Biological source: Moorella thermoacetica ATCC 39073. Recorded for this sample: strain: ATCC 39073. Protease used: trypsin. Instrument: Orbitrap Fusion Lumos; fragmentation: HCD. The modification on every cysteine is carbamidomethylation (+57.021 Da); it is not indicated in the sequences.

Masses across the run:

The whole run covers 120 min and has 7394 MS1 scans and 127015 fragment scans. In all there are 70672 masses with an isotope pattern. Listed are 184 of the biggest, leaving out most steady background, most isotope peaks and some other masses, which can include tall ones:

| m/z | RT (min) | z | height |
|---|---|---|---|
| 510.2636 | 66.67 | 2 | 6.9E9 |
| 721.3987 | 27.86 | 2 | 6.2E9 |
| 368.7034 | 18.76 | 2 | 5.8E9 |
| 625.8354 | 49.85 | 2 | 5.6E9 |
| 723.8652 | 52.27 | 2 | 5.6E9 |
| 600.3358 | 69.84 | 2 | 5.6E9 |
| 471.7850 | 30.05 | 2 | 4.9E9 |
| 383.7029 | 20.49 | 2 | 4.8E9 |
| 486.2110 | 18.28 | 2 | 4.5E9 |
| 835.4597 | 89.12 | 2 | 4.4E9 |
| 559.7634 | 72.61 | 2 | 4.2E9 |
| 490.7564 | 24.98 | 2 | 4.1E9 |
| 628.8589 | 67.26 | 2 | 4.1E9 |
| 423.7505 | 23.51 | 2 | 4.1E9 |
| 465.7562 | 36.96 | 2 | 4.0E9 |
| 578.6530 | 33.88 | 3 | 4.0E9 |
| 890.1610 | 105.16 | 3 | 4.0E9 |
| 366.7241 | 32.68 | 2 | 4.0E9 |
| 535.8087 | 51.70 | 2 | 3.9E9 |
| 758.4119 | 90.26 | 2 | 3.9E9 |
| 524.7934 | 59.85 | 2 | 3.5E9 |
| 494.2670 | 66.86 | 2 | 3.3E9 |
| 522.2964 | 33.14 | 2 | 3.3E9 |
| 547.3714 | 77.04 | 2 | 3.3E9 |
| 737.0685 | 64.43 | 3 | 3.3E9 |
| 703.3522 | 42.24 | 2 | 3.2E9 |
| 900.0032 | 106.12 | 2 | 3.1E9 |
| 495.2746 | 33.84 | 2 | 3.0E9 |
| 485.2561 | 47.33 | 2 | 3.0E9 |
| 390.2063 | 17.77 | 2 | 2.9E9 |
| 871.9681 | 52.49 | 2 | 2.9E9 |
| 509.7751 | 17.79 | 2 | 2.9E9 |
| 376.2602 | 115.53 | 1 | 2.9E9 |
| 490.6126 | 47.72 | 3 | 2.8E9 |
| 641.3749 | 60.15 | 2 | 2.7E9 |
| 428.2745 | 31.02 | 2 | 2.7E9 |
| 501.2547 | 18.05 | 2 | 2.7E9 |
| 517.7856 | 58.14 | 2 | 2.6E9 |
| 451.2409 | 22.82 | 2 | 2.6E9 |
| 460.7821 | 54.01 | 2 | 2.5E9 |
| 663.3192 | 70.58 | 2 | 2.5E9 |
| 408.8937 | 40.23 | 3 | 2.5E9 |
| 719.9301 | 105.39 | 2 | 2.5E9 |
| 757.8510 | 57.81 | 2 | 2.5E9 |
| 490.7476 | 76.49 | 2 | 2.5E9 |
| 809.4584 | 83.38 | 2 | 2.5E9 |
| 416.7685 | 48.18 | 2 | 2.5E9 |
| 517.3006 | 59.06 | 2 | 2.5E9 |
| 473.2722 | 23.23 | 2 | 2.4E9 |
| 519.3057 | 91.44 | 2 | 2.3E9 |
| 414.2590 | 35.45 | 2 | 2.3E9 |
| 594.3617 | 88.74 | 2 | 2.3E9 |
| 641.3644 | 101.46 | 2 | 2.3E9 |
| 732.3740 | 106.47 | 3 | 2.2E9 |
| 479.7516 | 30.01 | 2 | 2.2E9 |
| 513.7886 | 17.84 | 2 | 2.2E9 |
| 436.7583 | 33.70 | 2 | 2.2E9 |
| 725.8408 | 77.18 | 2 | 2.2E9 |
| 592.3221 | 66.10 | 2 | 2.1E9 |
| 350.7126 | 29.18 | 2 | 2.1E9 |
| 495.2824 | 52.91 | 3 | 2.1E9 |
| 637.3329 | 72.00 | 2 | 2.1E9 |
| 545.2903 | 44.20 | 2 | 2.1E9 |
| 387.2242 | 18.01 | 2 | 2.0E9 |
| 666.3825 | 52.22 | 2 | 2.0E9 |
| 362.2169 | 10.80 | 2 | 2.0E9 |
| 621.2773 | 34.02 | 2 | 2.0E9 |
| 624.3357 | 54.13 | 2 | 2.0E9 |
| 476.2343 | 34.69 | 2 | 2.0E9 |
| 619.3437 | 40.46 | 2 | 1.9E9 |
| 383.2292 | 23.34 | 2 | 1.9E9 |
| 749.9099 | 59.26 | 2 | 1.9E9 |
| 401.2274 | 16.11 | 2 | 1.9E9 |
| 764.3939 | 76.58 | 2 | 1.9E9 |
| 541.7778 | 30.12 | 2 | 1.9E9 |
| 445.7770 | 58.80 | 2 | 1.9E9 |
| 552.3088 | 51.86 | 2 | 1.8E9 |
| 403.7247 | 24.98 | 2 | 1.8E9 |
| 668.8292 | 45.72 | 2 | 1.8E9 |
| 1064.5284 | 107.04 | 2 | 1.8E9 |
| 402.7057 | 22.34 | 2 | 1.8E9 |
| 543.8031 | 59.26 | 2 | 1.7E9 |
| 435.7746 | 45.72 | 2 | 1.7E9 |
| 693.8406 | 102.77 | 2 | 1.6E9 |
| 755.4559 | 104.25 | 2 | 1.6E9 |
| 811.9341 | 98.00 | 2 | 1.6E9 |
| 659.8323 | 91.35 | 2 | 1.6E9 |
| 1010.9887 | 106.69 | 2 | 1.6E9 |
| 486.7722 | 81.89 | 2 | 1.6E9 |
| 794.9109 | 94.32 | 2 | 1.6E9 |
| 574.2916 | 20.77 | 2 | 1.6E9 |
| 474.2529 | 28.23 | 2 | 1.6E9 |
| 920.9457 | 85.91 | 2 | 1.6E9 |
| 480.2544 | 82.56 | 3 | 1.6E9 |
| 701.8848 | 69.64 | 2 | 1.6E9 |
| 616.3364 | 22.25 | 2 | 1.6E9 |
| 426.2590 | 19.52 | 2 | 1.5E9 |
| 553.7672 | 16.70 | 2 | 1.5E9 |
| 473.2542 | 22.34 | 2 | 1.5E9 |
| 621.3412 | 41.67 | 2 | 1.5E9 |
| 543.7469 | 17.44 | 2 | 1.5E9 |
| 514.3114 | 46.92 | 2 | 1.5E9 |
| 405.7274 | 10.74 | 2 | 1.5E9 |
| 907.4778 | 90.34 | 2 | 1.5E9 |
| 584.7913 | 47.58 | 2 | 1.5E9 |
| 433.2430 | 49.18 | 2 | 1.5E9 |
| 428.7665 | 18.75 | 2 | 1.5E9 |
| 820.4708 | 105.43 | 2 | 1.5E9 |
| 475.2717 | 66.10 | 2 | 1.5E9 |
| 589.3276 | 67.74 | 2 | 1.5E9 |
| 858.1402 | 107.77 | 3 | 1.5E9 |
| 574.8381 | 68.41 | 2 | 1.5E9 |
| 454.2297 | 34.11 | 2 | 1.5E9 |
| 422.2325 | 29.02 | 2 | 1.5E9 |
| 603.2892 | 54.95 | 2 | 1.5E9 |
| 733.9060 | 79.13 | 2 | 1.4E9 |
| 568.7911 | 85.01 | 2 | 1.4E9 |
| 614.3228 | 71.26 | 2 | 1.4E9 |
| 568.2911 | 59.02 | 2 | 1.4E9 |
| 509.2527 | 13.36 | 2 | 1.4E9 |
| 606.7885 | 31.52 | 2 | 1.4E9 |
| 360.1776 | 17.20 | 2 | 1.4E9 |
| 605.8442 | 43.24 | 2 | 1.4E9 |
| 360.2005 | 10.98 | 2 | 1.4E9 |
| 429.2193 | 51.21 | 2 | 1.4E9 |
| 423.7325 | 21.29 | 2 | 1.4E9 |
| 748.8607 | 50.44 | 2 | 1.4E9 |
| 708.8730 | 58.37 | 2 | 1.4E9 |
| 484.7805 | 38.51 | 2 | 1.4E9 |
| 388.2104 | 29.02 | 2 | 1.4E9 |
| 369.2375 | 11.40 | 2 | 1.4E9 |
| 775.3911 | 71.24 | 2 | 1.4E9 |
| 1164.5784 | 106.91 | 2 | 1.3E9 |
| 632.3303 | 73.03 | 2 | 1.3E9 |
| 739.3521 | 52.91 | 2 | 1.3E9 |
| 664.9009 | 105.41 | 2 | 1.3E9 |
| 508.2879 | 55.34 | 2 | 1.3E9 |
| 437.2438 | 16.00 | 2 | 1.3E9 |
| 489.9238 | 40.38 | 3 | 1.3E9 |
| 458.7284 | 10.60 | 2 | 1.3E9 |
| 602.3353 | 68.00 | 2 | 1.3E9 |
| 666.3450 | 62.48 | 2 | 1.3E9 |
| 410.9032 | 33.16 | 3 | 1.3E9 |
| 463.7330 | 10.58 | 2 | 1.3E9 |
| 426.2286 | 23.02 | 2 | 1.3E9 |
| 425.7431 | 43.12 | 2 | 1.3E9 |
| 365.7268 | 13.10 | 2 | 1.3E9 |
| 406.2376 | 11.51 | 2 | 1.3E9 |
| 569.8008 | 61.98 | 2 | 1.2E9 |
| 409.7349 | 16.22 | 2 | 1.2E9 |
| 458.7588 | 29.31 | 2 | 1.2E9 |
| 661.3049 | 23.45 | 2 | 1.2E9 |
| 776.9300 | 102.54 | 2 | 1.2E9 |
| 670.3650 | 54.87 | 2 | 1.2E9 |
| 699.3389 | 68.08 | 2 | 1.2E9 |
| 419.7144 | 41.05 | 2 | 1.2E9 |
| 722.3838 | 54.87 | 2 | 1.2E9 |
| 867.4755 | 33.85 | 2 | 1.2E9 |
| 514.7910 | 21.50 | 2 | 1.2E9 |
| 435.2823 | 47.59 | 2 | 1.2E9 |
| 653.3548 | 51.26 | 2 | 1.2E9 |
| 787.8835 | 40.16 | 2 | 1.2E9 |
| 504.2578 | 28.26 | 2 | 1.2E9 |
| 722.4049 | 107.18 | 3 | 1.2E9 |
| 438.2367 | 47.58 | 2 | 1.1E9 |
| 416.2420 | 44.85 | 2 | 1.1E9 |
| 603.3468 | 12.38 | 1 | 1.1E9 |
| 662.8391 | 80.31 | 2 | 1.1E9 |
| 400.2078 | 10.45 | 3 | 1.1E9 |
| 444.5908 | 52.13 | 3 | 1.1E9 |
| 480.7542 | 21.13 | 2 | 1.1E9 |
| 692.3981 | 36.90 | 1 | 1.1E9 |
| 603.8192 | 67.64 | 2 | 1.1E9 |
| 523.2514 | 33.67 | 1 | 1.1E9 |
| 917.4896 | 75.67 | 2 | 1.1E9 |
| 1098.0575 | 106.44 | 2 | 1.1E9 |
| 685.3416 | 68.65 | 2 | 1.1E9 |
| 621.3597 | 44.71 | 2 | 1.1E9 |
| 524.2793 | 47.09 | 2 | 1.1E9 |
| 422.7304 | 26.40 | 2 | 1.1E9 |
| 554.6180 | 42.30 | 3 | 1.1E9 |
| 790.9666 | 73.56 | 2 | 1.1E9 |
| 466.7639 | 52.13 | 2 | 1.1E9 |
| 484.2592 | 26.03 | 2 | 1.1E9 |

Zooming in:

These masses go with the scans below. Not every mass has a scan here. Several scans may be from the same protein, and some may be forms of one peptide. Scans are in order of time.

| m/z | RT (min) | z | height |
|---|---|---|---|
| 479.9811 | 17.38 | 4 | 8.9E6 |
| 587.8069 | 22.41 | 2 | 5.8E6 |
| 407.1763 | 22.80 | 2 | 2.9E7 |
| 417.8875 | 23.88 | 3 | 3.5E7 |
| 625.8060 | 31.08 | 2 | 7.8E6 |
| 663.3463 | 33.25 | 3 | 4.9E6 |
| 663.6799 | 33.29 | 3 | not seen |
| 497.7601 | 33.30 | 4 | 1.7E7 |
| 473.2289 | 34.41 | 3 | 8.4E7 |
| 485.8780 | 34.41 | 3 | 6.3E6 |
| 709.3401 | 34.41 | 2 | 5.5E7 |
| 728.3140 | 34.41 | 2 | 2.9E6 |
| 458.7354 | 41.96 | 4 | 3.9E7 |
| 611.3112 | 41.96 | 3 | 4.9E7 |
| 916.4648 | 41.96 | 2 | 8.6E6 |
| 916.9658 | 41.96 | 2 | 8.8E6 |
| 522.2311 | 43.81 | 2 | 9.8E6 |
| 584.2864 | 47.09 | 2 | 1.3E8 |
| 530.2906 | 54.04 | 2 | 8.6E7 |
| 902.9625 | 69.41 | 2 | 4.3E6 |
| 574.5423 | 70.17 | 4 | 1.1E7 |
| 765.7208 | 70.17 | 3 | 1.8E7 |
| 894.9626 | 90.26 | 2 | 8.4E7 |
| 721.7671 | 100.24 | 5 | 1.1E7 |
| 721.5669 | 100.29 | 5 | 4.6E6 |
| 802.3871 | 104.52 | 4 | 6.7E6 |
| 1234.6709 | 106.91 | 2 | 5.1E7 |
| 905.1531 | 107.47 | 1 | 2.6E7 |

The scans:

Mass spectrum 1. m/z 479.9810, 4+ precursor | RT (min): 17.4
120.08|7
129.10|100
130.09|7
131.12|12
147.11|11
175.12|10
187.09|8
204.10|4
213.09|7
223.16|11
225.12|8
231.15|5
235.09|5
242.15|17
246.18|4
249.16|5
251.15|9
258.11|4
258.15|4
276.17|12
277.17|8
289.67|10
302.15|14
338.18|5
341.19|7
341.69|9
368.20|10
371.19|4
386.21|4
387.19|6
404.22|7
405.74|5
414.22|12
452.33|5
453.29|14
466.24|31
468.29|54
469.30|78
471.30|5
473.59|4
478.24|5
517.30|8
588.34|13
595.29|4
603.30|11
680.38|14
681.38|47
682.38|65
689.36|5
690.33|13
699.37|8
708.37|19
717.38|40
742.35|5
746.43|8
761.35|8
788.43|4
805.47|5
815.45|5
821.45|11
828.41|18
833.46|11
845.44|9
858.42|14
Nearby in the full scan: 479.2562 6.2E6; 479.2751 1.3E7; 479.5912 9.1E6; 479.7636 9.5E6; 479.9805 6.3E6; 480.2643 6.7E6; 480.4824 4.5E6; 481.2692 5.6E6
Ion assignments: nothing assigned
Matches: not identified

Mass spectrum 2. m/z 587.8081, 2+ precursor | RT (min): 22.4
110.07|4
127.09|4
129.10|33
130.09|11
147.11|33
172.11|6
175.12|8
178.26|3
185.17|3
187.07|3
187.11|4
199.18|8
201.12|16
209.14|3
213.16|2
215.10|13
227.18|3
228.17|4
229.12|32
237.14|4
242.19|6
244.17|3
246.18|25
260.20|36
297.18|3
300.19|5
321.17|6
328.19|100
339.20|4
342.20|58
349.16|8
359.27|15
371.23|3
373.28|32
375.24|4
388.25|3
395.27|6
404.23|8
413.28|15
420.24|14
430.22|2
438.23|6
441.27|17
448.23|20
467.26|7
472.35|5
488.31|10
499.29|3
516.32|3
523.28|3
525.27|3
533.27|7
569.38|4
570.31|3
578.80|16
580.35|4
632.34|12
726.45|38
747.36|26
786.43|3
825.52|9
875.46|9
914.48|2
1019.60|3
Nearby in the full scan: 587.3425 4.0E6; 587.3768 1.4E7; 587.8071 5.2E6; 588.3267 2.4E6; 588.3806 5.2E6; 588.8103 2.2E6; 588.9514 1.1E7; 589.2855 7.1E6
Ion assignments: 175.12 y1; 187.07 b2; 404.23 y4; 438.23 y8++; 523.28 y10++; 525.27 b5-H2O; 533.27 y5; 578.80 p-H2O++; 632.34 y6; 747.36 y7; 875.46 y8
Matches:
1) EGLKDVEGATR [probable, 90%]

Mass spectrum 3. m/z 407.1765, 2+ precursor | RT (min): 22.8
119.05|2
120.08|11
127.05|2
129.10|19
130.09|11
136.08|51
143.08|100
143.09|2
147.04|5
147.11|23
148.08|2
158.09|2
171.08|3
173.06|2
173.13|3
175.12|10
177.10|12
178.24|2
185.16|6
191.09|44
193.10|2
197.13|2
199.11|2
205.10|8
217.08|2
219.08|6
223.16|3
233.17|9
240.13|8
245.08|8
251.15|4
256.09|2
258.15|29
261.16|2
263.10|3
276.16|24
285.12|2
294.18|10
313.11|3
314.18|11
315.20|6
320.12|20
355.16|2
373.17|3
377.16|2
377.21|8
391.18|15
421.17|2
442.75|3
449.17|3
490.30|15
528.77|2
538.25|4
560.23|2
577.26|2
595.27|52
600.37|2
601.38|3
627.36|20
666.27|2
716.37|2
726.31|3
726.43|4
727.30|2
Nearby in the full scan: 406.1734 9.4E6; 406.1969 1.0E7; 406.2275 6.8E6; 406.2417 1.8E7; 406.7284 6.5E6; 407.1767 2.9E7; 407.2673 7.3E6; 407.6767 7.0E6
Ion assignments: 120.08 immonium F; 129.10 y1-H2O; 130.09 y1-NH3; 147.11 y1; 191.09 a2; 219.08 b2; 258.15 y2-H2O; 276.16 y2; 320.12 int(GFD); 373.17 y3-H2O; 391.18 y3; 449.17 int(GFDE); 538.25 y4; 577.26 y5-H2O; 595.27 y5; 726.31 y6
Matches:
1) SMGFDEK [secure, 99%]

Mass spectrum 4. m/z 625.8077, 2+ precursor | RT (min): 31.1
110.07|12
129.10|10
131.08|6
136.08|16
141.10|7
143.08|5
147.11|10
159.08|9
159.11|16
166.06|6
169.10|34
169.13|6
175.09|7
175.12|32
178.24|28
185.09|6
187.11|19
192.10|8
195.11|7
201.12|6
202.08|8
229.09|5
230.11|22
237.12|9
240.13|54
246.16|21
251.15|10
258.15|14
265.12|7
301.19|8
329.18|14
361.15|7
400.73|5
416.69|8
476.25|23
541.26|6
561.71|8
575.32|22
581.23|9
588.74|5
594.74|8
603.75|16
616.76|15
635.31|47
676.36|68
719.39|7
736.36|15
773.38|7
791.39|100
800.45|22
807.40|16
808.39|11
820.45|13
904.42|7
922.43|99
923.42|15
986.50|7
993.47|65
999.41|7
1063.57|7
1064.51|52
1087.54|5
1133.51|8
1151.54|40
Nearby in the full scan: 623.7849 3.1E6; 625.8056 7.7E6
Ion assignments: 131.08 int(SA-CO); 143.08 int(AA); 159.08 int(SA); 159.11 a2; 169.10 b2-H2O; 175.12 y1; 187.11 b2; 201.12 int(TV); 230.11 int(SAA); 240.13 b3-H2O; 246.16 y2; 258.15 b3; 301.19 a4; 329.18 b4; 361.15 int(SAAM); 476.25 y4; 575.32 y5; 676.36 y6; 773.38 y7-H2O; 791.39 y7; 904.42 y8-H2O; 922.43 y8; 993.47 y9; 1064.51 y10; 1151.54 y11
Matches:
1) VSAAMDTVTEAR [secure, 99%]

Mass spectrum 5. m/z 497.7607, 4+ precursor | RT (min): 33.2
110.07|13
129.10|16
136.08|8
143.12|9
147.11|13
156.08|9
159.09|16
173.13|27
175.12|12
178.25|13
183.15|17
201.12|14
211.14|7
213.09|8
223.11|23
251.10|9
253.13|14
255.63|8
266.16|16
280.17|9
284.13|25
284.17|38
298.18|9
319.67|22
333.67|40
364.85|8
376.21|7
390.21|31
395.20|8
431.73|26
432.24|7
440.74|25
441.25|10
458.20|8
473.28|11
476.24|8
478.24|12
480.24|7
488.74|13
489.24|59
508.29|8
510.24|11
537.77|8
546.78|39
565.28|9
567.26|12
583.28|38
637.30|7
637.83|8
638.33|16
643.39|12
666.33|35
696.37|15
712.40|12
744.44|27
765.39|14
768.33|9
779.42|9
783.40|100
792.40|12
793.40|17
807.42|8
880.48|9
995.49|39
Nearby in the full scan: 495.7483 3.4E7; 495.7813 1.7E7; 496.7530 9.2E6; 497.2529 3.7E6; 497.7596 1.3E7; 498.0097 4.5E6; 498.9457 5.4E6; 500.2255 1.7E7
Ion assignments: 110.07 immonium H; 129.10 y1-H2O; 147.11 y1; 173.13 int(IS-CO); 183.15 int(PI-CO); 201.12 int(IS); 211.14 int(PI); 213.09 int(DP); 255.63 b4++; 266.16 y2-H2O; 280.17 int(PIS-H2O); 284.13 b5++; 284.17 y2; 298.18 int(PIS); 333.67 b6++; 364.85 b10+++; 390.21 b7++; 431.73 b8-H2O++; 440.74 b8++; 478.24 y4-H2O; 489.24 b9-H2O++; 510.24 b4; 537.77 b10-H2O++; 546.78 b10++; 565.28 y5-H2O; 567.26 b5; 583.28 y5; 637.83 b12-H2O++; 666.33 b6; 696.37 y6; 765.39 y7-H2O; 779.42 b7; 783.40 y7; 995.49 b9
Matches:
1) RSEHGVITDPISLSPDHK [secure, 99%]

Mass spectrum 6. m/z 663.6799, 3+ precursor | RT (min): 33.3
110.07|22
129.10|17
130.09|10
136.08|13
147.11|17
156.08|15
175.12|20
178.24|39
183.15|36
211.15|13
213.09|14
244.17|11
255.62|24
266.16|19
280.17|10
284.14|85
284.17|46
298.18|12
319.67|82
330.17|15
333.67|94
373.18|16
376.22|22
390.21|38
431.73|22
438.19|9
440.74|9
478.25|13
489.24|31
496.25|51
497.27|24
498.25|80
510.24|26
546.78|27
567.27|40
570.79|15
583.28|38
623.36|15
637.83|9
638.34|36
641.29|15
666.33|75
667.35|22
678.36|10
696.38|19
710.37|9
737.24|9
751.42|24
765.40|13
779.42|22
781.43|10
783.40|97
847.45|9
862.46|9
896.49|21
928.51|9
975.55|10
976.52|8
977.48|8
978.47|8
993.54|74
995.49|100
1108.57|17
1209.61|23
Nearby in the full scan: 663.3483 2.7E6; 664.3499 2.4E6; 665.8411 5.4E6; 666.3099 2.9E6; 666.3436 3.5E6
Ion assignments: 110.07 immonium H; 129.10 y1-H2O; 130.09 y1-NH3; 147.11 y1; 183.15 int(PI-CO); 211.15 int(PI); 213.09 int(DP); 255.62 b4++; 266.16 y2-H2O; 280.17 int(PIS-H2O); 284.14 b5++; 284.17 y2; 298.18 int(PIS); 333.67 b6++; 373.18 b3; 390.21 b7++; 431.73 b8-H2O++; 440.74 b8++; 478.25 y4-H2O; 489.24 b9-H2O++; 496.25 y4; 497.27 y9++; 498.25 b9++; 510.24 b4; 546.78 b10++; 567.27 b5; 583.28 y5; 637.83 b12-H2O++; 638.34 a6; 666.33 b6; 678.36 y6-H2O; 696.38 y6; 751.42 a7; 765.40 y7-H2O; 779.42 b7; 783.40 y7; 862.46 b8-H2O; 896.49 y8; 976.52 y9-NH3; 977.48 b9-H2O; 978.47 b9-NH3; 993.54 y9; 995.49 b9; 1108.57 y10; 1209.61 y11
Matches:
1) RSEHGVITDPISLSPDHK picked at isotope +1 [secure, 99%]

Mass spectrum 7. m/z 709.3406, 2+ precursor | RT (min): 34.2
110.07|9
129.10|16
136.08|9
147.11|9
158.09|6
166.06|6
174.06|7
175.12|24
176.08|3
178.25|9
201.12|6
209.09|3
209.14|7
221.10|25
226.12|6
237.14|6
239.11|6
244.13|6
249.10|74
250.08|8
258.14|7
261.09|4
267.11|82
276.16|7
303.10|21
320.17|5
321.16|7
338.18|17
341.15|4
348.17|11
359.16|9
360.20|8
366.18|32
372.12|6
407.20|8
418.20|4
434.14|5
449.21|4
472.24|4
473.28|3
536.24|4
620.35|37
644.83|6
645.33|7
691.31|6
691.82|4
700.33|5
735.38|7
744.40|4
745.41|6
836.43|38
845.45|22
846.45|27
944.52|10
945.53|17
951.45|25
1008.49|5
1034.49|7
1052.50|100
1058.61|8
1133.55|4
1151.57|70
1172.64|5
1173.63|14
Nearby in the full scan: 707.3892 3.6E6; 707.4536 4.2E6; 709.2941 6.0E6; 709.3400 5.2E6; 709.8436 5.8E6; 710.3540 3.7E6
Ion assignments: 110.07 immonium H; 158.09 y1-NH3; 175.12 y1; 201.12 int(VT); 209.14 int(HV-CO); 237.14 int(HV); 239.11 a2; 249.10 b2-H2O; 267.11 b2; 338.18 a3; 348.17 b3-H2O; 360.20 y3; 366.18 b3; 449.21 b4-H2O; 473.28 y4; 620.35 y5; 735.38 y6; 836.43 y7; 951.45 y8; 1034.49 y9-H2O; 1052.50 y9; 1133.55 y10-H2O; 1151.57 y10
Matches:
1) EHVTDTDFIGQR [secure, 99%]

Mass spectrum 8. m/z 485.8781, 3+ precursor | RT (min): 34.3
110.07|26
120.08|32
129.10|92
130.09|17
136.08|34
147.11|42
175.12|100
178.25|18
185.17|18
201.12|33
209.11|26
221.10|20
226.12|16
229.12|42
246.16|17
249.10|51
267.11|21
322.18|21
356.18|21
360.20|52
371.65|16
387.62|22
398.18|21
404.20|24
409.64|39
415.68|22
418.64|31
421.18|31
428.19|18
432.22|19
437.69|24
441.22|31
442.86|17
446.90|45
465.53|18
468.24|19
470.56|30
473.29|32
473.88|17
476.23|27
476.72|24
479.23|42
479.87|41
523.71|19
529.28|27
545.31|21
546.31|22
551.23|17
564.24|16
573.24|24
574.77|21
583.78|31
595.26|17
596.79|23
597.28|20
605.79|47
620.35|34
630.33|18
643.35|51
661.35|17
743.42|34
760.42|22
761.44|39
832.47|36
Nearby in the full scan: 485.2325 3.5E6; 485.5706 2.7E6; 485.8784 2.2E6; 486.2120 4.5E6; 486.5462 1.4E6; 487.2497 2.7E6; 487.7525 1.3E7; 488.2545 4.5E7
Against scan 7, the neutral mass is about 37.95 Da heavier. The peaks in common include scan 7's b2, y1, y3, y4 and y5.
Ion assignments: 110.07 immonium H; 120.08 immonium F; 175.12 y1; 249.10 b2-H2O; 267.11 b2; 360.20 y3; 409.64 b7-H2O++; 418.64 b7++; 437.69 y7++; 442.86 y11+++; 473.29 y4; 479.87 p-H2O+++; 564.24 b5-H2O; 595.26 y10++; 620.35 y5
Matches:
1) EHVTDTDFIGQR + a calcium ion in place of two protons (+37.947 Da) (site open) [probable, 90%]

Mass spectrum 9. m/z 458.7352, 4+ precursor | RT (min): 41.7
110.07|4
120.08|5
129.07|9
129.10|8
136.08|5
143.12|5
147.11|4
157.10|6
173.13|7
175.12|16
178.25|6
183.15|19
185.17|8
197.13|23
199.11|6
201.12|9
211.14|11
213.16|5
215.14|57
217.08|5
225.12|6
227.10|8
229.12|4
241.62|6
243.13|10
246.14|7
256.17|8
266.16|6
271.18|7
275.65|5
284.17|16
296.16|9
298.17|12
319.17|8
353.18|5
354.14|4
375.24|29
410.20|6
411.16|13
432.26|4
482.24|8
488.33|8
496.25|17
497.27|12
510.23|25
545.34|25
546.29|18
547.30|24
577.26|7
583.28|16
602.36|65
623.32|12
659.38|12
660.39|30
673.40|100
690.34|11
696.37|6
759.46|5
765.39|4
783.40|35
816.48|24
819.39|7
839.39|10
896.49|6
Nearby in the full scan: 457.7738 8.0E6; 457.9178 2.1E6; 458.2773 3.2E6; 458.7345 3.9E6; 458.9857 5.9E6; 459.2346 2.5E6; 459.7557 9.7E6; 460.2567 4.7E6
Relative to scan 5, this peptide measures about 156.10 Da lighter. The peaks in common include scan 5's y1, y2, y5, y6 and y7. Shifted by that mass: that scan's b4 to 354.14 (b3 here), b5 to 411.16 (b4 here), b6 to 510.23 (b5 here), b7 to 623.32 (b6 here), b9 to 839.39 (b8 here).
Ion assignments: 110.07 immonium H; 129.10 y1-H2O; 147.11 y1; 217.08 b2; 266.16 y2-H2O; 284.17 y2; 354.14 b3; 411.16 b4; 482.24 a5; 496.25 y4; 497.27 y9++; 510.23 b5; 583.28 y5; 623.32 b6; 696.37 y6; 765.39 y7-H2O; 783.40 y7; 839.39 b8; 896.49 y8
Matches:
1) SEHGVITDPISLSPDHK [secure, 99%]
Likely interfering peptide: VGVINLSGR (2+), giving 157.10 b2; 175.12 y1; 256.17 b3; 319.17 y3; 432.26 y4; 659.38 y6

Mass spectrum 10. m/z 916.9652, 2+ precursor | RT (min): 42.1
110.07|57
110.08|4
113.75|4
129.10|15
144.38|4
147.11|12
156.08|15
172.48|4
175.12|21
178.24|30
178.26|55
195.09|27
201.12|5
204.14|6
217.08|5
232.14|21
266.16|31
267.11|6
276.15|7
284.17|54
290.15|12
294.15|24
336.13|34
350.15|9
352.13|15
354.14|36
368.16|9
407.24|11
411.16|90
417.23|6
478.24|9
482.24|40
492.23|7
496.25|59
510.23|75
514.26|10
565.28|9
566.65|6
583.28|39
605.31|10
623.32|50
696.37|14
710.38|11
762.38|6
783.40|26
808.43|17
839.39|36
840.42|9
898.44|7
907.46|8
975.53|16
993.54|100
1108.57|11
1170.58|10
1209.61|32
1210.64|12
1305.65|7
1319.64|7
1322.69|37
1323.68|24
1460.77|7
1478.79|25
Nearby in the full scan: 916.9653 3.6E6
Ion assignments: 110.07 immonium H; 129.10 y1-H2O; 147.11 y1; 195.09 int(HG); 201.12 int(IS); 217.08 b2; 266.16 y2-H2O; 267.11 int(EH); 284.17 y2; 294.15 int(HGV); 336.13 b3-H2O; 350.15 int(PDH); 354.14 b3; 411.16 b4; 478.24 y4-H2O; 482.24 a5; 492.23 b5-H2O; 496.25 y4; 510.23 b5; 565.28 y5-H2O; 583.28 y5; 605.31 y11++; 623.32 b6; 696.37 y6; 783.40 y7; 808.43 y15++; 839.39 b8; 907.46 p-H2O++; 975.53 y9-H2O; 993.54 y9; 1108.57 y10; 1209.61 y11; 1305.65 y12-NH3; 1322.69 y12; 1460.77 y14-H2O; 1478.79 y14
Matches:
1) SEHGVITDPISLSPDHK picked at isotope +1 [secure, 99%]

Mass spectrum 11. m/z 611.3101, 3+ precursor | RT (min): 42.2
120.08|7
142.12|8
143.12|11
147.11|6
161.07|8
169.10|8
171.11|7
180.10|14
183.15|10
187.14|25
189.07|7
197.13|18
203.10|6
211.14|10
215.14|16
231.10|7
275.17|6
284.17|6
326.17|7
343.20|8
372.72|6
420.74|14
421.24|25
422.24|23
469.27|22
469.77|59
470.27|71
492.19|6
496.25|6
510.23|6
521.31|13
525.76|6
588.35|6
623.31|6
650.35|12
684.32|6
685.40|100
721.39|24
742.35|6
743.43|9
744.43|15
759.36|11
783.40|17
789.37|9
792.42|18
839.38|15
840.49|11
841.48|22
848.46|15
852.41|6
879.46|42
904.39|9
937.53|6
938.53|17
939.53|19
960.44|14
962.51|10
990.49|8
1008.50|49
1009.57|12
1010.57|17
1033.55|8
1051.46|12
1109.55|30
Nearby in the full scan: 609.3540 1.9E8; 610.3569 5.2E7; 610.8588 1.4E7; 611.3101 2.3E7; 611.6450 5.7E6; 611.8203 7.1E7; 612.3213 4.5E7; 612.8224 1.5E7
Same neutral mass as scan 9, at another charge and at about the same time. Shared peaks include scan 9's b5, b6, b8, y1, y2, y4 and y7.
Ion assignments: 147.11 y1; 284.17 y2; 496.25 y4; 510.23 b5; 623.31 b6; 783.40 y7; 839.38 b8; 879.46 y8-NH3
Matches:
1) SEHGVITDPISLSPDHK [probable, 90%]
Likely interfering peptide: GMANYPAAAISR (2+), giving 189.07 b2; 588.35 y6; 685.40 y7; 848.46 y8; 962.51 y9

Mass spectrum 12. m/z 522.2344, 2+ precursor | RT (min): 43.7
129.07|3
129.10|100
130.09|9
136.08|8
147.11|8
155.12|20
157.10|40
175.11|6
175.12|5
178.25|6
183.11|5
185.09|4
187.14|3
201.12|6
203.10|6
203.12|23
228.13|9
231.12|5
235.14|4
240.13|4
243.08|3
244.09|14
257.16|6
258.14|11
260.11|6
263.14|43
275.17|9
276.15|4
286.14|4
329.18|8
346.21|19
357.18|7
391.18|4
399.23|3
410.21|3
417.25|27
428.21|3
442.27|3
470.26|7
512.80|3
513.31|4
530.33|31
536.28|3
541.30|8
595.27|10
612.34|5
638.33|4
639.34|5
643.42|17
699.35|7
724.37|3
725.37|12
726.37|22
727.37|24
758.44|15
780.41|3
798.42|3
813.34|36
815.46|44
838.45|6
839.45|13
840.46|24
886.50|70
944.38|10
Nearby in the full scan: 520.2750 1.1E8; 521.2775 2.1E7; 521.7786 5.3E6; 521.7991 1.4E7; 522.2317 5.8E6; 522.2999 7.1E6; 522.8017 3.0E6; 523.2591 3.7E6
Compared with scan 3, the neutral mass is about 230.12 Da heavier. Recurring here: scan 3's y1, y2, y3 and y5.
Ion assignments: 129.10 y1-H2O; 130.09 y1-NH3; 147.11 y1; 203.12 a2; 231.12 b2; 258.14 y2-H2O; 276.15 y2; 391.18 y3; 595.27 y5; 813.34 y7; 944.38 y8
Matches:
1) VMSMGFDEK [probable, 90%]

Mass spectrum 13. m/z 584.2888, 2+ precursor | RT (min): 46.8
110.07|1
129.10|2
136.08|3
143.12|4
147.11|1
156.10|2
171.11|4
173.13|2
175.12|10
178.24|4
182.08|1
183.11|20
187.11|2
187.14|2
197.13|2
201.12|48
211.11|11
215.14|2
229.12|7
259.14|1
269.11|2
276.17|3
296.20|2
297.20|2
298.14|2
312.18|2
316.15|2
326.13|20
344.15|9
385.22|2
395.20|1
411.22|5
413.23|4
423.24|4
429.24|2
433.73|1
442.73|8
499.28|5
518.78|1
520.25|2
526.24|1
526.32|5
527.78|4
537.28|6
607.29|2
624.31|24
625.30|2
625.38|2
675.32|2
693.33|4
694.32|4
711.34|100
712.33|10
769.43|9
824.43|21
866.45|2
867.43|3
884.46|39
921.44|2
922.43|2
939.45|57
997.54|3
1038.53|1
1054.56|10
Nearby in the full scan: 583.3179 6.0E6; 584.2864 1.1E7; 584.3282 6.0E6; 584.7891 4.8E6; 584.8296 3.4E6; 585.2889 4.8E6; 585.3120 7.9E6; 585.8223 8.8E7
Ion assignments: 175.12 y1; 201.12 a2; 211.11 b2-H2O; 229.12 b2; 259.14 y2-NH3; 276.17 y2; 316.15 a3; 326.13 b3-H2O; 344.15 b3; 423.24 y3; 520.25 y4-NH3; 537.28 y4; 607.29 y5-NH3; 624.31 y5; 693.33 y6-H2O; 694.32 y6-NH3; 711.34 y6; 824.43 y7; 921.44 y8-H2O; 922.43 y8-NH3; 939.45 y8; 1038.53 y9
Matches:
1) EVDISSNFTR [secure, 99%]

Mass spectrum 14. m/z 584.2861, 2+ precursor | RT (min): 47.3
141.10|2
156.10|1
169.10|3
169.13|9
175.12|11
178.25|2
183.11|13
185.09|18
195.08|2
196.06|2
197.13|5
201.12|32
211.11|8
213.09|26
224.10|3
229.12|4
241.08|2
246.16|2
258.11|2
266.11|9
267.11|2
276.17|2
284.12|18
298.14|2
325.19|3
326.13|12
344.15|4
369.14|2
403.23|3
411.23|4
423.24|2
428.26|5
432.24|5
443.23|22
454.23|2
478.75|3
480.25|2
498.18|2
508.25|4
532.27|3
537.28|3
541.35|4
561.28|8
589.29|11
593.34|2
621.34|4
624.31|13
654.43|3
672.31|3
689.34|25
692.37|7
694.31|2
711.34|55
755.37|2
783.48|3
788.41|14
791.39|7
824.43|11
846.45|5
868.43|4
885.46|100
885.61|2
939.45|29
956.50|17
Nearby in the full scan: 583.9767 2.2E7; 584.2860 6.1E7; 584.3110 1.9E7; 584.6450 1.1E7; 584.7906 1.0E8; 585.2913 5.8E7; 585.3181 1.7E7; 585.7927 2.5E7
The same precursor as scan 13 and at about the same time. Recurring here: that scan's y1, y2, y3, y4, y5, y6, y7 and y8.
Ion assignments: 175.12 y1; 201.12 a2; 211.11 b2-H2O; 229.12 b2; 276.17 y2; 326.13 b3-H2O; 344.15 b3; 423.24 y3; 537.28 y4; 624.31 y5; 694.31 y6-NH3; 711.34 y6; 824.43 y7; 939.45 y8
Matches:
1) EVDISSNFTR [secure, 99%]
Likely interfering peptide: DPAPVQEWAR (2+), giving 213.09 b2; 246.16 y2; 284.12 b3; 432.24 y3; 561.28 y4; 689.34 y5; 788.41 y6; 885.46 y7; 956.50 y8

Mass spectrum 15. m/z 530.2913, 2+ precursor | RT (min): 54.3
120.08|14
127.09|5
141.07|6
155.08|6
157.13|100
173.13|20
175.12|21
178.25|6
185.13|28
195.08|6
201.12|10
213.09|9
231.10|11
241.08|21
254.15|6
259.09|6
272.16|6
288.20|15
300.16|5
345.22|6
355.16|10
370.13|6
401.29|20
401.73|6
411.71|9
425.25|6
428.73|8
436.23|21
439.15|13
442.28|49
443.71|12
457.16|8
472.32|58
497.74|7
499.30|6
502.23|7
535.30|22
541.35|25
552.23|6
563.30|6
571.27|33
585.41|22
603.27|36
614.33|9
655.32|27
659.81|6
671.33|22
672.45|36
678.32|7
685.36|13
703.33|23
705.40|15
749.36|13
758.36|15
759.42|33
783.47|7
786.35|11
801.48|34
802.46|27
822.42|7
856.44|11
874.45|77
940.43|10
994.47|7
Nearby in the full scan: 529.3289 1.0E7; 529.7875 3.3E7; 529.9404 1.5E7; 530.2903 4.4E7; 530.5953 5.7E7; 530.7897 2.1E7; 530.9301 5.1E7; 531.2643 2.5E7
Ion assignments: 175.12 y1; 231.10 a2; 241.08 b2-H2O; 254.15 int(SLA-H2O); 259.09 b2; 272.16 int(SLA); 288.20 y2; 370.13 b3-H2O; 401.29 y3; 457.16 b4-H2O; 472.32 y4; 585.41 y5; 783.47 y7-H2O; 801.48 y7
Matches:
1) EEESLAILR [probable, 90%]
Likely interfering peptide: RPGTENMPGIVGFGR (3+), giving 436.23 y4; 535.30 y5; 655.32 b6; 705.40 y7; 786.35 b7; 802.46 y8; 940.43 b9

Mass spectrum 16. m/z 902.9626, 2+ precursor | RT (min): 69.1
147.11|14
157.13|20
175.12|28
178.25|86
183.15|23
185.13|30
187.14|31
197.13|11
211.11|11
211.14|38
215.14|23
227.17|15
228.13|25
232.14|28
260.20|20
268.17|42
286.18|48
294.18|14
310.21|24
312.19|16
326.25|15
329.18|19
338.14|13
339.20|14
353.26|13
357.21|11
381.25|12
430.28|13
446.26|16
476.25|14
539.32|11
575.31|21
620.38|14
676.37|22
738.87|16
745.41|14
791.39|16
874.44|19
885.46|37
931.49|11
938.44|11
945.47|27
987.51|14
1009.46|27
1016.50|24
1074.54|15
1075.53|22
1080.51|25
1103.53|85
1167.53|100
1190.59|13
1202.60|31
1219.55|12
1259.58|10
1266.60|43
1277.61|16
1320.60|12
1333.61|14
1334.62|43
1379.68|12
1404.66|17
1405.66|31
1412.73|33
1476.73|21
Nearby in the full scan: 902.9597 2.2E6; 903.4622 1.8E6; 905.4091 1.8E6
Compared with scan 4, the neutral mass is about 554.31 Da heavier. Recurring here: that scan's y1, y4, y5, y6 and y7. Shifted by that mass: scan 4's y8 to 1476.73 (y14 here).
Ion assignments: 175.12 y1; 211.11 b2-NH3; 228.13 b2; 294.18 int(TPL-H2O); 310.21 int(PLV); 312.19 int(TPL); 329.18 b3; 476.25 y4; 539.32 b5; 575.31 y5; 620.38 b6-H2O; 676.37 y6; 738.87 y14++; 791.39 y7; 938.44 y8; 945.47 y9-CH4SO; 1009.46 y9; 1016.50 y10-CH4SO; 1080.51 y10; 1103.53 y11-CH4SO; 1167.53 y11; 1202.60 y12-CH4SO; 1266.60 y12; 1379.68 y13; 1412.73 b14-H2O; 1476.73 y14
Matches:
1) LNTPLVSAAM(+15.99)DTVTEAR [secure, 99%]
Likely interfering peptide: ALTIAGSDSGGGAGIEADLK (2+), giving 147.11 y1; 185.13 b2; 260.20 y2; 286.18 b3; 446.26 y4; 745.41 y7; 987.51 y11; 1074.54 y12; 1404.66 y16

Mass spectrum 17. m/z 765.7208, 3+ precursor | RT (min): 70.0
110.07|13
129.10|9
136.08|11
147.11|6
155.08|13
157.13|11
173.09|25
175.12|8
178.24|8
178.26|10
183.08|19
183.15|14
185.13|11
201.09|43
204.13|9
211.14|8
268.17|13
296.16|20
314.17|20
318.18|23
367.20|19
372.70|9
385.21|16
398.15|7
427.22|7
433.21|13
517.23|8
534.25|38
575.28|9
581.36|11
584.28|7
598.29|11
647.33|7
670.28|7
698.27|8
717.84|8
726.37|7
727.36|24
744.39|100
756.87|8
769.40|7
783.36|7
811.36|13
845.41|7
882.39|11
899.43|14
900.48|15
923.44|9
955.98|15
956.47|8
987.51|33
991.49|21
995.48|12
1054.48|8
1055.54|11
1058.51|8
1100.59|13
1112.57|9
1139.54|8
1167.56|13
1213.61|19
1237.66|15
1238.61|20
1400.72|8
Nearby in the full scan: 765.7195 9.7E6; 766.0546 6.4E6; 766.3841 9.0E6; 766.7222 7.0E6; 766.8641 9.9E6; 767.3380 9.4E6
Ion assignments: 110.07 immonium H; 129.10 y1-H2O; 136.08 immonium Y; 147.11 y1; 157.13 int(AI-CO); 173.09 a2; 183.08 b2-H2O; 183.15 int(PI-CO); 185.13 int(AI); 201.09 b2; 204.13 y2; 211.14 int(PI); 296.16 b3-H2O; 314.17 b3; 318.18 y3; 367.20 b4-H2O; 372.70 y7++; 385.21 b4; 398.15 int(MEH); 427.22 int(PITD); 433.21 y4; 517.23 y5-NH3; 534.25 y5; 598.29 b10++; 647.33 y6; 717.84 b13-H2O++; 726.37 y7-H2O; 727.36 y7-NH3; 744.39 y7; 769.40 y14++; 899.43 y16++; 900.48 y9; 955.98 y17++; 987.51 y10; 991.49 y18++; 1058.51 b9; 1100.59 y11; 1237.66 y12; 1400.72 y13
Matches:
1) EAIALMEHYHISGVPITDNGK [secure, 99%]

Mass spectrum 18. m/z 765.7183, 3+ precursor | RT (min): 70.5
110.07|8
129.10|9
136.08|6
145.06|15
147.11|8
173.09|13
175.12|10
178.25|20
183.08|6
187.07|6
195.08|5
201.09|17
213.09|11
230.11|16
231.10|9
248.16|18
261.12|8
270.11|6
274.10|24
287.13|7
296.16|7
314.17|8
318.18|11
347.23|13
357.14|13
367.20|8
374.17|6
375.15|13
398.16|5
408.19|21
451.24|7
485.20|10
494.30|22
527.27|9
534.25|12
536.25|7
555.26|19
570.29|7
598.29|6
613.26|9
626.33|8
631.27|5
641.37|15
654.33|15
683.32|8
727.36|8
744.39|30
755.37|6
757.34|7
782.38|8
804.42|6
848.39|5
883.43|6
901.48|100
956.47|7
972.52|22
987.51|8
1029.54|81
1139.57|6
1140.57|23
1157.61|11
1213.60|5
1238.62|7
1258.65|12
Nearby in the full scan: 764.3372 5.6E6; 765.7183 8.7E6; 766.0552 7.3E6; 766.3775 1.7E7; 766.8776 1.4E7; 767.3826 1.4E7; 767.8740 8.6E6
Same precursor as scan 17. The peaks in common include that scan's b2, b3, b10++, y1, y3, y5, y7 and y10.
Ion assignments: 110.07 immonium H; 129.10 y1-H2O; 136.08 immonium Y; 147.11 y1; 173.09 a2; 183.08 b2-H2O; 201.09 b2; 296.16 b3-H2O; 314.17 b3; 318.18 y3; 367.20 b4-H2O; 534.25 y5; 598.29 b10++; 727.36 y7-NH3; 744.39 y7; 987.51 y10
Matches:
1) EAIALMEHYHISGVPITDNGK [probable, 90%]
Likely interfering peptide: SGETQGAPYFFVTK (2+), giving 145.06 b2; 248.16 y2; 274.10 b3; 347.23 y3; 375.15 b4; 494.30 y4; 631.27 b7; 641.37 y5; 804.42 y6; 901.48 y7; 972.52 y8; 1029.54 y9; 1157.61 y10; 1258.65 y11

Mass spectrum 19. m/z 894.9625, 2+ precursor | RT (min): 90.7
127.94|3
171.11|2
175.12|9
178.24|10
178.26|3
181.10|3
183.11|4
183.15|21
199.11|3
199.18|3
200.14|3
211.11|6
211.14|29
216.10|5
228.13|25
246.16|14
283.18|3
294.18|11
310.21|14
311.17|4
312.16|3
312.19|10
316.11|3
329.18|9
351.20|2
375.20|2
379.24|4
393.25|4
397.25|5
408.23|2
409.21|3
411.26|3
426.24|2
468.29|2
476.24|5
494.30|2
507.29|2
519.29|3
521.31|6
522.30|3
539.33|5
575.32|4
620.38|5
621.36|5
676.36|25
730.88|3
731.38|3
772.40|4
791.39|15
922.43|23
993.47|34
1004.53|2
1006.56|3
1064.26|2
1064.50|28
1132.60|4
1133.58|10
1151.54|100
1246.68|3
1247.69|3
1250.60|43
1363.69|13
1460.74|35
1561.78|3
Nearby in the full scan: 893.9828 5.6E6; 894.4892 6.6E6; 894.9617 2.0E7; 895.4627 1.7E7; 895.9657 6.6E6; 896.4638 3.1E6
Compared with scan 16, the neutral mass is about 16.00 Da lighter. The peaks in common include scan 16's b2, b3, y1, y4, y5, y6 and y7. Shifted by that mass: that scan's y8 to 922.43, y9 to 993.47, y10 to 1064.50, y11 to 1151.54, y12 to 1250.60.
Ion assignments: 171.11 int(TP-CO); 175.12 y1; 181.10 int(TP-H2O); 183.15 int(PL-CO); 199.11 int(TP); 200.14 a2; 211.11 b2-NH3; 211.14 int(PL); 216.10 int(NT); 228.13 b2; 246.16 y2; 294.18 int(TPL-H2O); 310.21 int(PLV); 311.17 b3-H2O; 312.16 b3-NH3; 312.19 int(TPL); 329.18 b3; 375.20 y3; 397.25 int(PLVS); 408.23 b4-H2O; 409.21 b4-NH3; 411.26 int(TPLV); 426.24 b4; 468.29 int(PLVSA); 476.24 y4; 521.31 b5-H2O; 575.32 y5; 620.38 b6-H2O; 621.36 b6-NH3; 676.36 y6; 730.88 y14++; 731.38 y14++ M+1; 772.40 y15-H2O++; 791.39 y7; 922.43 y8; 993.47 y9; 1064.50 y10; 1151.54 y11; 1250.60 y12; 1363.69 y13; 1460.74 y14; 1561.78 y15
Matches:
1) LNTPLVSAAMDTVTEAR [secure, 99%]

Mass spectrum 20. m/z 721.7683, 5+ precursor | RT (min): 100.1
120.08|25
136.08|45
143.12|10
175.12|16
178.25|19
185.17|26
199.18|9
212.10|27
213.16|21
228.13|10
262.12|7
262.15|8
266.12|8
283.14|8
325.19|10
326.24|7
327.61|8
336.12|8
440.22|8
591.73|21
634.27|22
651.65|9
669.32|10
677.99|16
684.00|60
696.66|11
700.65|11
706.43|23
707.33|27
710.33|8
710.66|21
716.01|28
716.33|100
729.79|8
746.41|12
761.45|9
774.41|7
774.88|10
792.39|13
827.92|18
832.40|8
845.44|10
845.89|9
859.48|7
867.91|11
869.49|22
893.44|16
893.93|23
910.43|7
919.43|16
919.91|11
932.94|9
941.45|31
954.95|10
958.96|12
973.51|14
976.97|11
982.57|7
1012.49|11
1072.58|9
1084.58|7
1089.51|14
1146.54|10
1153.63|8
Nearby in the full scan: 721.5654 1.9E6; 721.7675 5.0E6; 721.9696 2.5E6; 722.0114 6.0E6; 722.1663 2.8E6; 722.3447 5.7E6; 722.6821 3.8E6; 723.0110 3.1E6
Ion assignments: 120.08 immonium F; 136.08 immonium Y; 185.17 a2; 213.16 b2; 228.13 int(LGG); 262.12 int(GGF); 325.19 int(PNI); 326.24 b3; 336.12 int(DGY); 440.22 int(PNID); 761.45 y7; 792.39 y13++; 827.92 y14++; 893.44 y15++; 893.93 y15++ M+1; 958.96 y16++; 1084.58 y9; 1089.51 y19++
Matches:
1) VILSQPNIDGYLLGGFMMANQEQWHHAHAVVK picked at isotope +1 [probable, 85%]

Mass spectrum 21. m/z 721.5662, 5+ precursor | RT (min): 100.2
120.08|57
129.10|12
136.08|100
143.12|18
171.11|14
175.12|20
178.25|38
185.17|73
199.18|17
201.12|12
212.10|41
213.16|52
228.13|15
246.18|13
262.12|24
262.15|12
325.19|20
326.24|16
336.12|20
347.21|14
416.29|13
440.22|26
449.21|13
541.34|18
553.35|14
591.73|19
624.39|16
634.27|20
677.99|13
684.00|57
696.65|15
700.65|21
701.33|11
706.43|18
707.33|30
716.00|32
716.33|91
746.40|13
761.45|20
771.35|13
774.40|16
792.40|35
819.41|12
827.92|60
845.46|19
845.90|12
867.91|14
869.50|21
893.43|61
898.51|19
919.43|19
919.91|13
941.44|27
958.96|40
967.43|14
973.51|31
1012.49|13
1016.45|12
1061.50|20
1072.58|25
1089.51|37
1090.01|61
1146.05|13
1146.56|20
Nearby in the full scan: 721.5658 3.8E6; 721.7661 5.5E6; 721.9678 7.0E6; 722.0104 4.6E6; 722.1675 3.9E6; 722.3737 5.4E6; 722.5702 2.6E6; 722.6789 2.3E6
Ion assignments: 120.08 immonium F; 129.10 y1-H2O; 136.08 immonium Y; 185.17 a2; 213.16 b2; 228.13 int(LGG); 246.18 y2; 262.12 int(GGF); 325.19 int(PNI); 326.24 b3; 336.12 int(DGY); 416.29 y4; 440.22 int(PNID); 449.21 int(IDGY); 541.34 b5; 553.35 y5; 624.39 y6; 761.45 y7; 792.40 y13++; 819.41 y14-NH3++; 827.92 y14++; 893.43 y15++; 898.51 y8; 958.96 y16++; 1089.51 y19++; 1090.01 y19++ M+1; 1146.05 y20++; 1146.56 y20++ M+1
Matches:
1) VILSQPNIDGYLLGGFMMANQEQWHHAHAVVK [probable, 90%]

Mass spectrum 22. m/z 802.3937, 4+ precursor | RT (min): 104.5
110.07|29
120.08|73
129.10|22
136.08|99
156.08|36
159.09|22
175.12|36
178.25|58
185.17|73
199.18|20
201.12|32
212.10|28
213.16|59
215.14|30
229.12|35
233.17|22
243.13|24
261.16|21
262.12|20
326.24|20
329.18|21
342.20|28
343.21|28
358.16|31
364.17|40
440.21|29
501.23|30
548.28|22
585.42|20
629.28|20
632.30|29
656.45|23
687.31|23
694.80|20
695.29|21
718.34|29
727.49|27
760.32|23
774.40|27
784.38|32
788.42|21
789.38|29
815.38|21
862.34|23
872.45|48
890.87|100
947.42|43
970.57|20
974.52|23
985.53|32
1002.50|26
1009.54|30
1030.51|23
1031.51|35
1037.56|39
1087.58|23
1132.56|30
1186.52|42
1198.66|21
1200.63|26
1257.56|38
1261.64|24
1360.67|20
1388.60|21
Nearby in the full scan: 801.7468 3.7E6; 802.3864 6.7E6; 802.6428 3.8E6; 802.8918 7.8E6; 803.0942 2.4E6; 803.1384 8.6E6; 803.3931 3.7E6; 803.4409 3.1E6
Compared with scan 21, the neutral mass is about 397.25 Da lighter. Shared peaks include that scan's b2 and b3. Moved by the same mass, divided by the ion's charge: that scan's y14++ to 629.28 (y10++ here), y15++ to 694.80 (y11++ here), y16++ to 760.32 (y12++ here), y19++ to 890.87 (y15++ here), y20++ to 947.42 (y16++ here).
Ion assignments: 110.07 immonium H; 120.08 immonium F; 136.08 immonium Y; 156.08 y1; 159.09 immonium W; 185.17 a2; 201.12 int(LS); 212.10 int(PN); 213.16 b2; 229.12 int(ID); 262.12 int(GGF); 326.24 b3; 329.18 int(LSQ); 358.16 y8+++; 364.17 y3; 440.21 int(PNID); 501.23 y4; 629.28 y10++; 687.31 y5; 694.80 y11++; 760.32 y12++; 890.87 y15++; 947.42 y16++; 1037.56 b10; 1186.52 y9; 1200.63 b11; 1257.56 y10; 1388.60 y11
Matches:
1) VILSQPNIDGYLLGGFMMANQEQWHHAH [probable, 90%]

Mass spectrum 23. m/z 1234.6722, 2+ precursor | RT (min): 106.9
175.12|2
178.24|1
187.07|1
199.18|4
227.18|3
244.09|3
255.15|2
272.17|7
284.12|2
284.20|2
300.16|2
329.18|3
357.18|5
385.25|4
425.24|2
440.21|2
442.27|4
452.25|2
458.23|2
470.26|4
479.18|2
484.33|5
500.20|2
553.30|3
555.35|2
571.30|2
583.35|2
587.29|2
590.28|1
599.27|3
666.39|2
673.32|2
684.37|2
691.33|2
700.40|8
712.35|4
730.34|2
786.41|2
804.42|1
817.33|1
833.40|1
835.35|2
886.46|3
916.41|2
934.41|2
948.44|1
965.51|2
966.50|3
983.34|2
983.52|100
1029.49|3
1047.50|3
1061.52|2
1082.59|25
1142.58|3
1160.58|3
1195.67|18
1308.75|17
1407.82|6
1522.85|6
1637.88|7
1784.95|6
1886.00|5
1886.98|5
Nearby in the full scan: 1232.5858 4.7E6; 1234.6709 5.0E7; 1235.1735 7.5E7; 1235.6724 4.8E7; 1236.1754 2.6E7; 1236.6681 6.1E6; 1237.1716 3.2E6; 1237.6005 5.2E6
Ion assignments: 175.12 y1; 187.07 int(GE); 199.18 a2; 227.18 b2; 244.09 int(GEG); 255.15 y2-NH3; 272.17 y2; 284.12 int(PGE); 284.20 b3; 300.16 int(IGE); 357.18 int(IGEG); 385.25 y3; 442.27 a5; 452.25 b5-H2O; 470.26 b5; 479.18 int(TFDD); 484.33 y4; 500.20 int(PGESE); 555.35 a6; 583.35 b6; 599.27 int(PGESEV); 666.39 b7-H2O; 700.40 y6; 886.46 y8; 965.51 y9-H2O; 966.50 y9-NH3; 983.52 y9; 1061.52 b10; 1082.59 y10; 1142.58 b11-H2O; 1160.58 b11; 1195.67 y11; 1308.75 y12; 1407.82 y13; 1522.85 y14; 1637.88 y15; 1784.95 y16; 1886.00 y17
Matches:
1) IIGEGLTFDDVLLVPGESEVLPR [secure, 99%]

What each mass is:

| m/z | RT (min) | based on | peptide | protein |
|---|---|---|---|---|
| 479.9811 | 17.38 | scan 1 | no label | - |
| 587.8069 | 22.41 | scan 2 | EGLKDVEGATR | Succinyl-CoA synthetase (ADP-forming) beta subunit (Q2RLF8) |
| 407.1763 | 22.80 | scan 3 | SMGFDEK | Succinyl-CoA synthetase (ADP-forming) beta subunit (Q2RLF8) |
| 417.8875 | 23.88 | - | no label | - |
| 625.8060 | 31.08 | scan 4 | VSAAMDTVTEAR | guaB |
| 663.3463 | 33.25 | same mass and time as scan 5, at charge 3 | RSEHGVITDPISLSPDHK | guaB |
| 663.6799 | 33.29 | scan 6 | RSEHGVITDPISLSPDHK picked at isotope +1 | guaB |
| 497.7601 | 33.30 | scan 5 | RSEHGVITDPISLSPDHK | guaB |
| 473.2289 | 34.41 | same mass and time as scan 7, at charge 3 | EHVTDTDFIGQR | Succinyl-CoA synthetase (ADP-forming) beta subunit (Q2RLF8) |
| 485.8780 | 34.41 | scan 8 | EHVTDTDFIGQR and a calcium ion in place of two protons (+37.947 Da), position not fixed by the fragments | Succinyl-CoA synthetase (ADP-forming) beta subunit (Q2RLF8) |
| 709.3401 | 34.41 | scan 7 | EHVTDTDFIGQR | Succinyl-CoA synthetase (ADP-forming) beta subunit (Q2RLF8) |
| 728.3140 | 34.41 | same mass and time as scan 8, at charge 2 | EHVTDTDFIGQR plus a calcium ion in place of two protons (+37.947 Da), site not determined | Succinyl-CoA synthetase (ADP-forming) beta subunit (Q2RLF8) |
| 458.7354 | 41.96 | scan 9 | SEHGVITDPISLSPDHK | guaB |
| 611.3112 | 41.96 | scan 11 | SEHGVITDPISLSPDHK | guaB |
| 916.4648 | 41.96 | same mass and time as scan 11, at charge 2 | SEHGVITDPISLSPDHK | guaB |
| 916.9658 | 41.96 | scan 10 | SEHGVITDPISLSPDHK picked at isotope +1 | guaB |
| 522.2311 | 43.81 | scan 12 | VMSMGFDEK | Succinyl-CoA synthetase (ADP-forming) beta subunit (Q2RLF8) |
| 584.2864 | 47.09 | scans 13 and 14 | EVDISSNFTR | guaB |
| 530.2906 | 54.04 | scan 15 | EEESLAILR | Succinyl-CoA synthetase (ADP-forming) beta subunit (Q2RLF8) |
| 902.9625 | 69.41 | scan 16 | LNTPLVSAAM(+15.99)DTVTEAR | guaB |
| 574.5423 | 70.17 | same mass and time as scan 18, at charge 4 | EAIALMEHYHISGVPITDNGK | guaB |
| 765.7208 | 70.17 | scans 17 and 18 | EAIALMEHYHISGVPITDNGK | guaB |
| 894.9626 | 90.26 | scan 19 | LNTPLVSAAMDTVTEAR | guaB |
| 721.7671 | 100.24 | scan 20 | VILSQPNIDGYLLGGFMMANQEQWHHAHAVVK picked at isotope +1 | Succinyl-CoA synthetase (ADP-forming) beta subunit (Q2RLF8) |
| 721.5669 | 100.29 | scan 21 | VILSQPNIDGYLLGGFMMANQEQWHHAHAVVK | Succinyl-CoA synthetase (ADP-forming) beta subunit (Q2RLF8) |
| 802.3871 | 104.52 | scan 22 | VILSQPNIDGYLLGGFMMANQEQWHHAH | Succinyl-CoA synthetase (ADP-forming) beta subunit (Q2RLF8) |
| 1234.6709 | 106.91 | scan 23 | IIGEGLTFDDVLLVPGESEVLPR | guaB |
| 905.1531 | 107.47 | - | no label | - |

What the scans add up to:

- Scans 2, 3, 7, 8, 12, 15, 20, 21 and 22: 7 peptides of Succinyl-CoA synthetase (ADP-forming) beta subunit (Moth_0397, Q2RLF8). These scans cover residues 254-262, 312-343, 366-385 and 392-403 of its 417 residues.
- Scans 4, 5, 6, 9, 10, 11, 13, 14, 16, 17, 18, 19 and 23: 7 peptides of Inosine-5'-monophosphate dehydrogenase (guaB, Q2RJG7). These scans cover residues 6-38, 42-58, 90-107 and 110-130 of its 485 residues.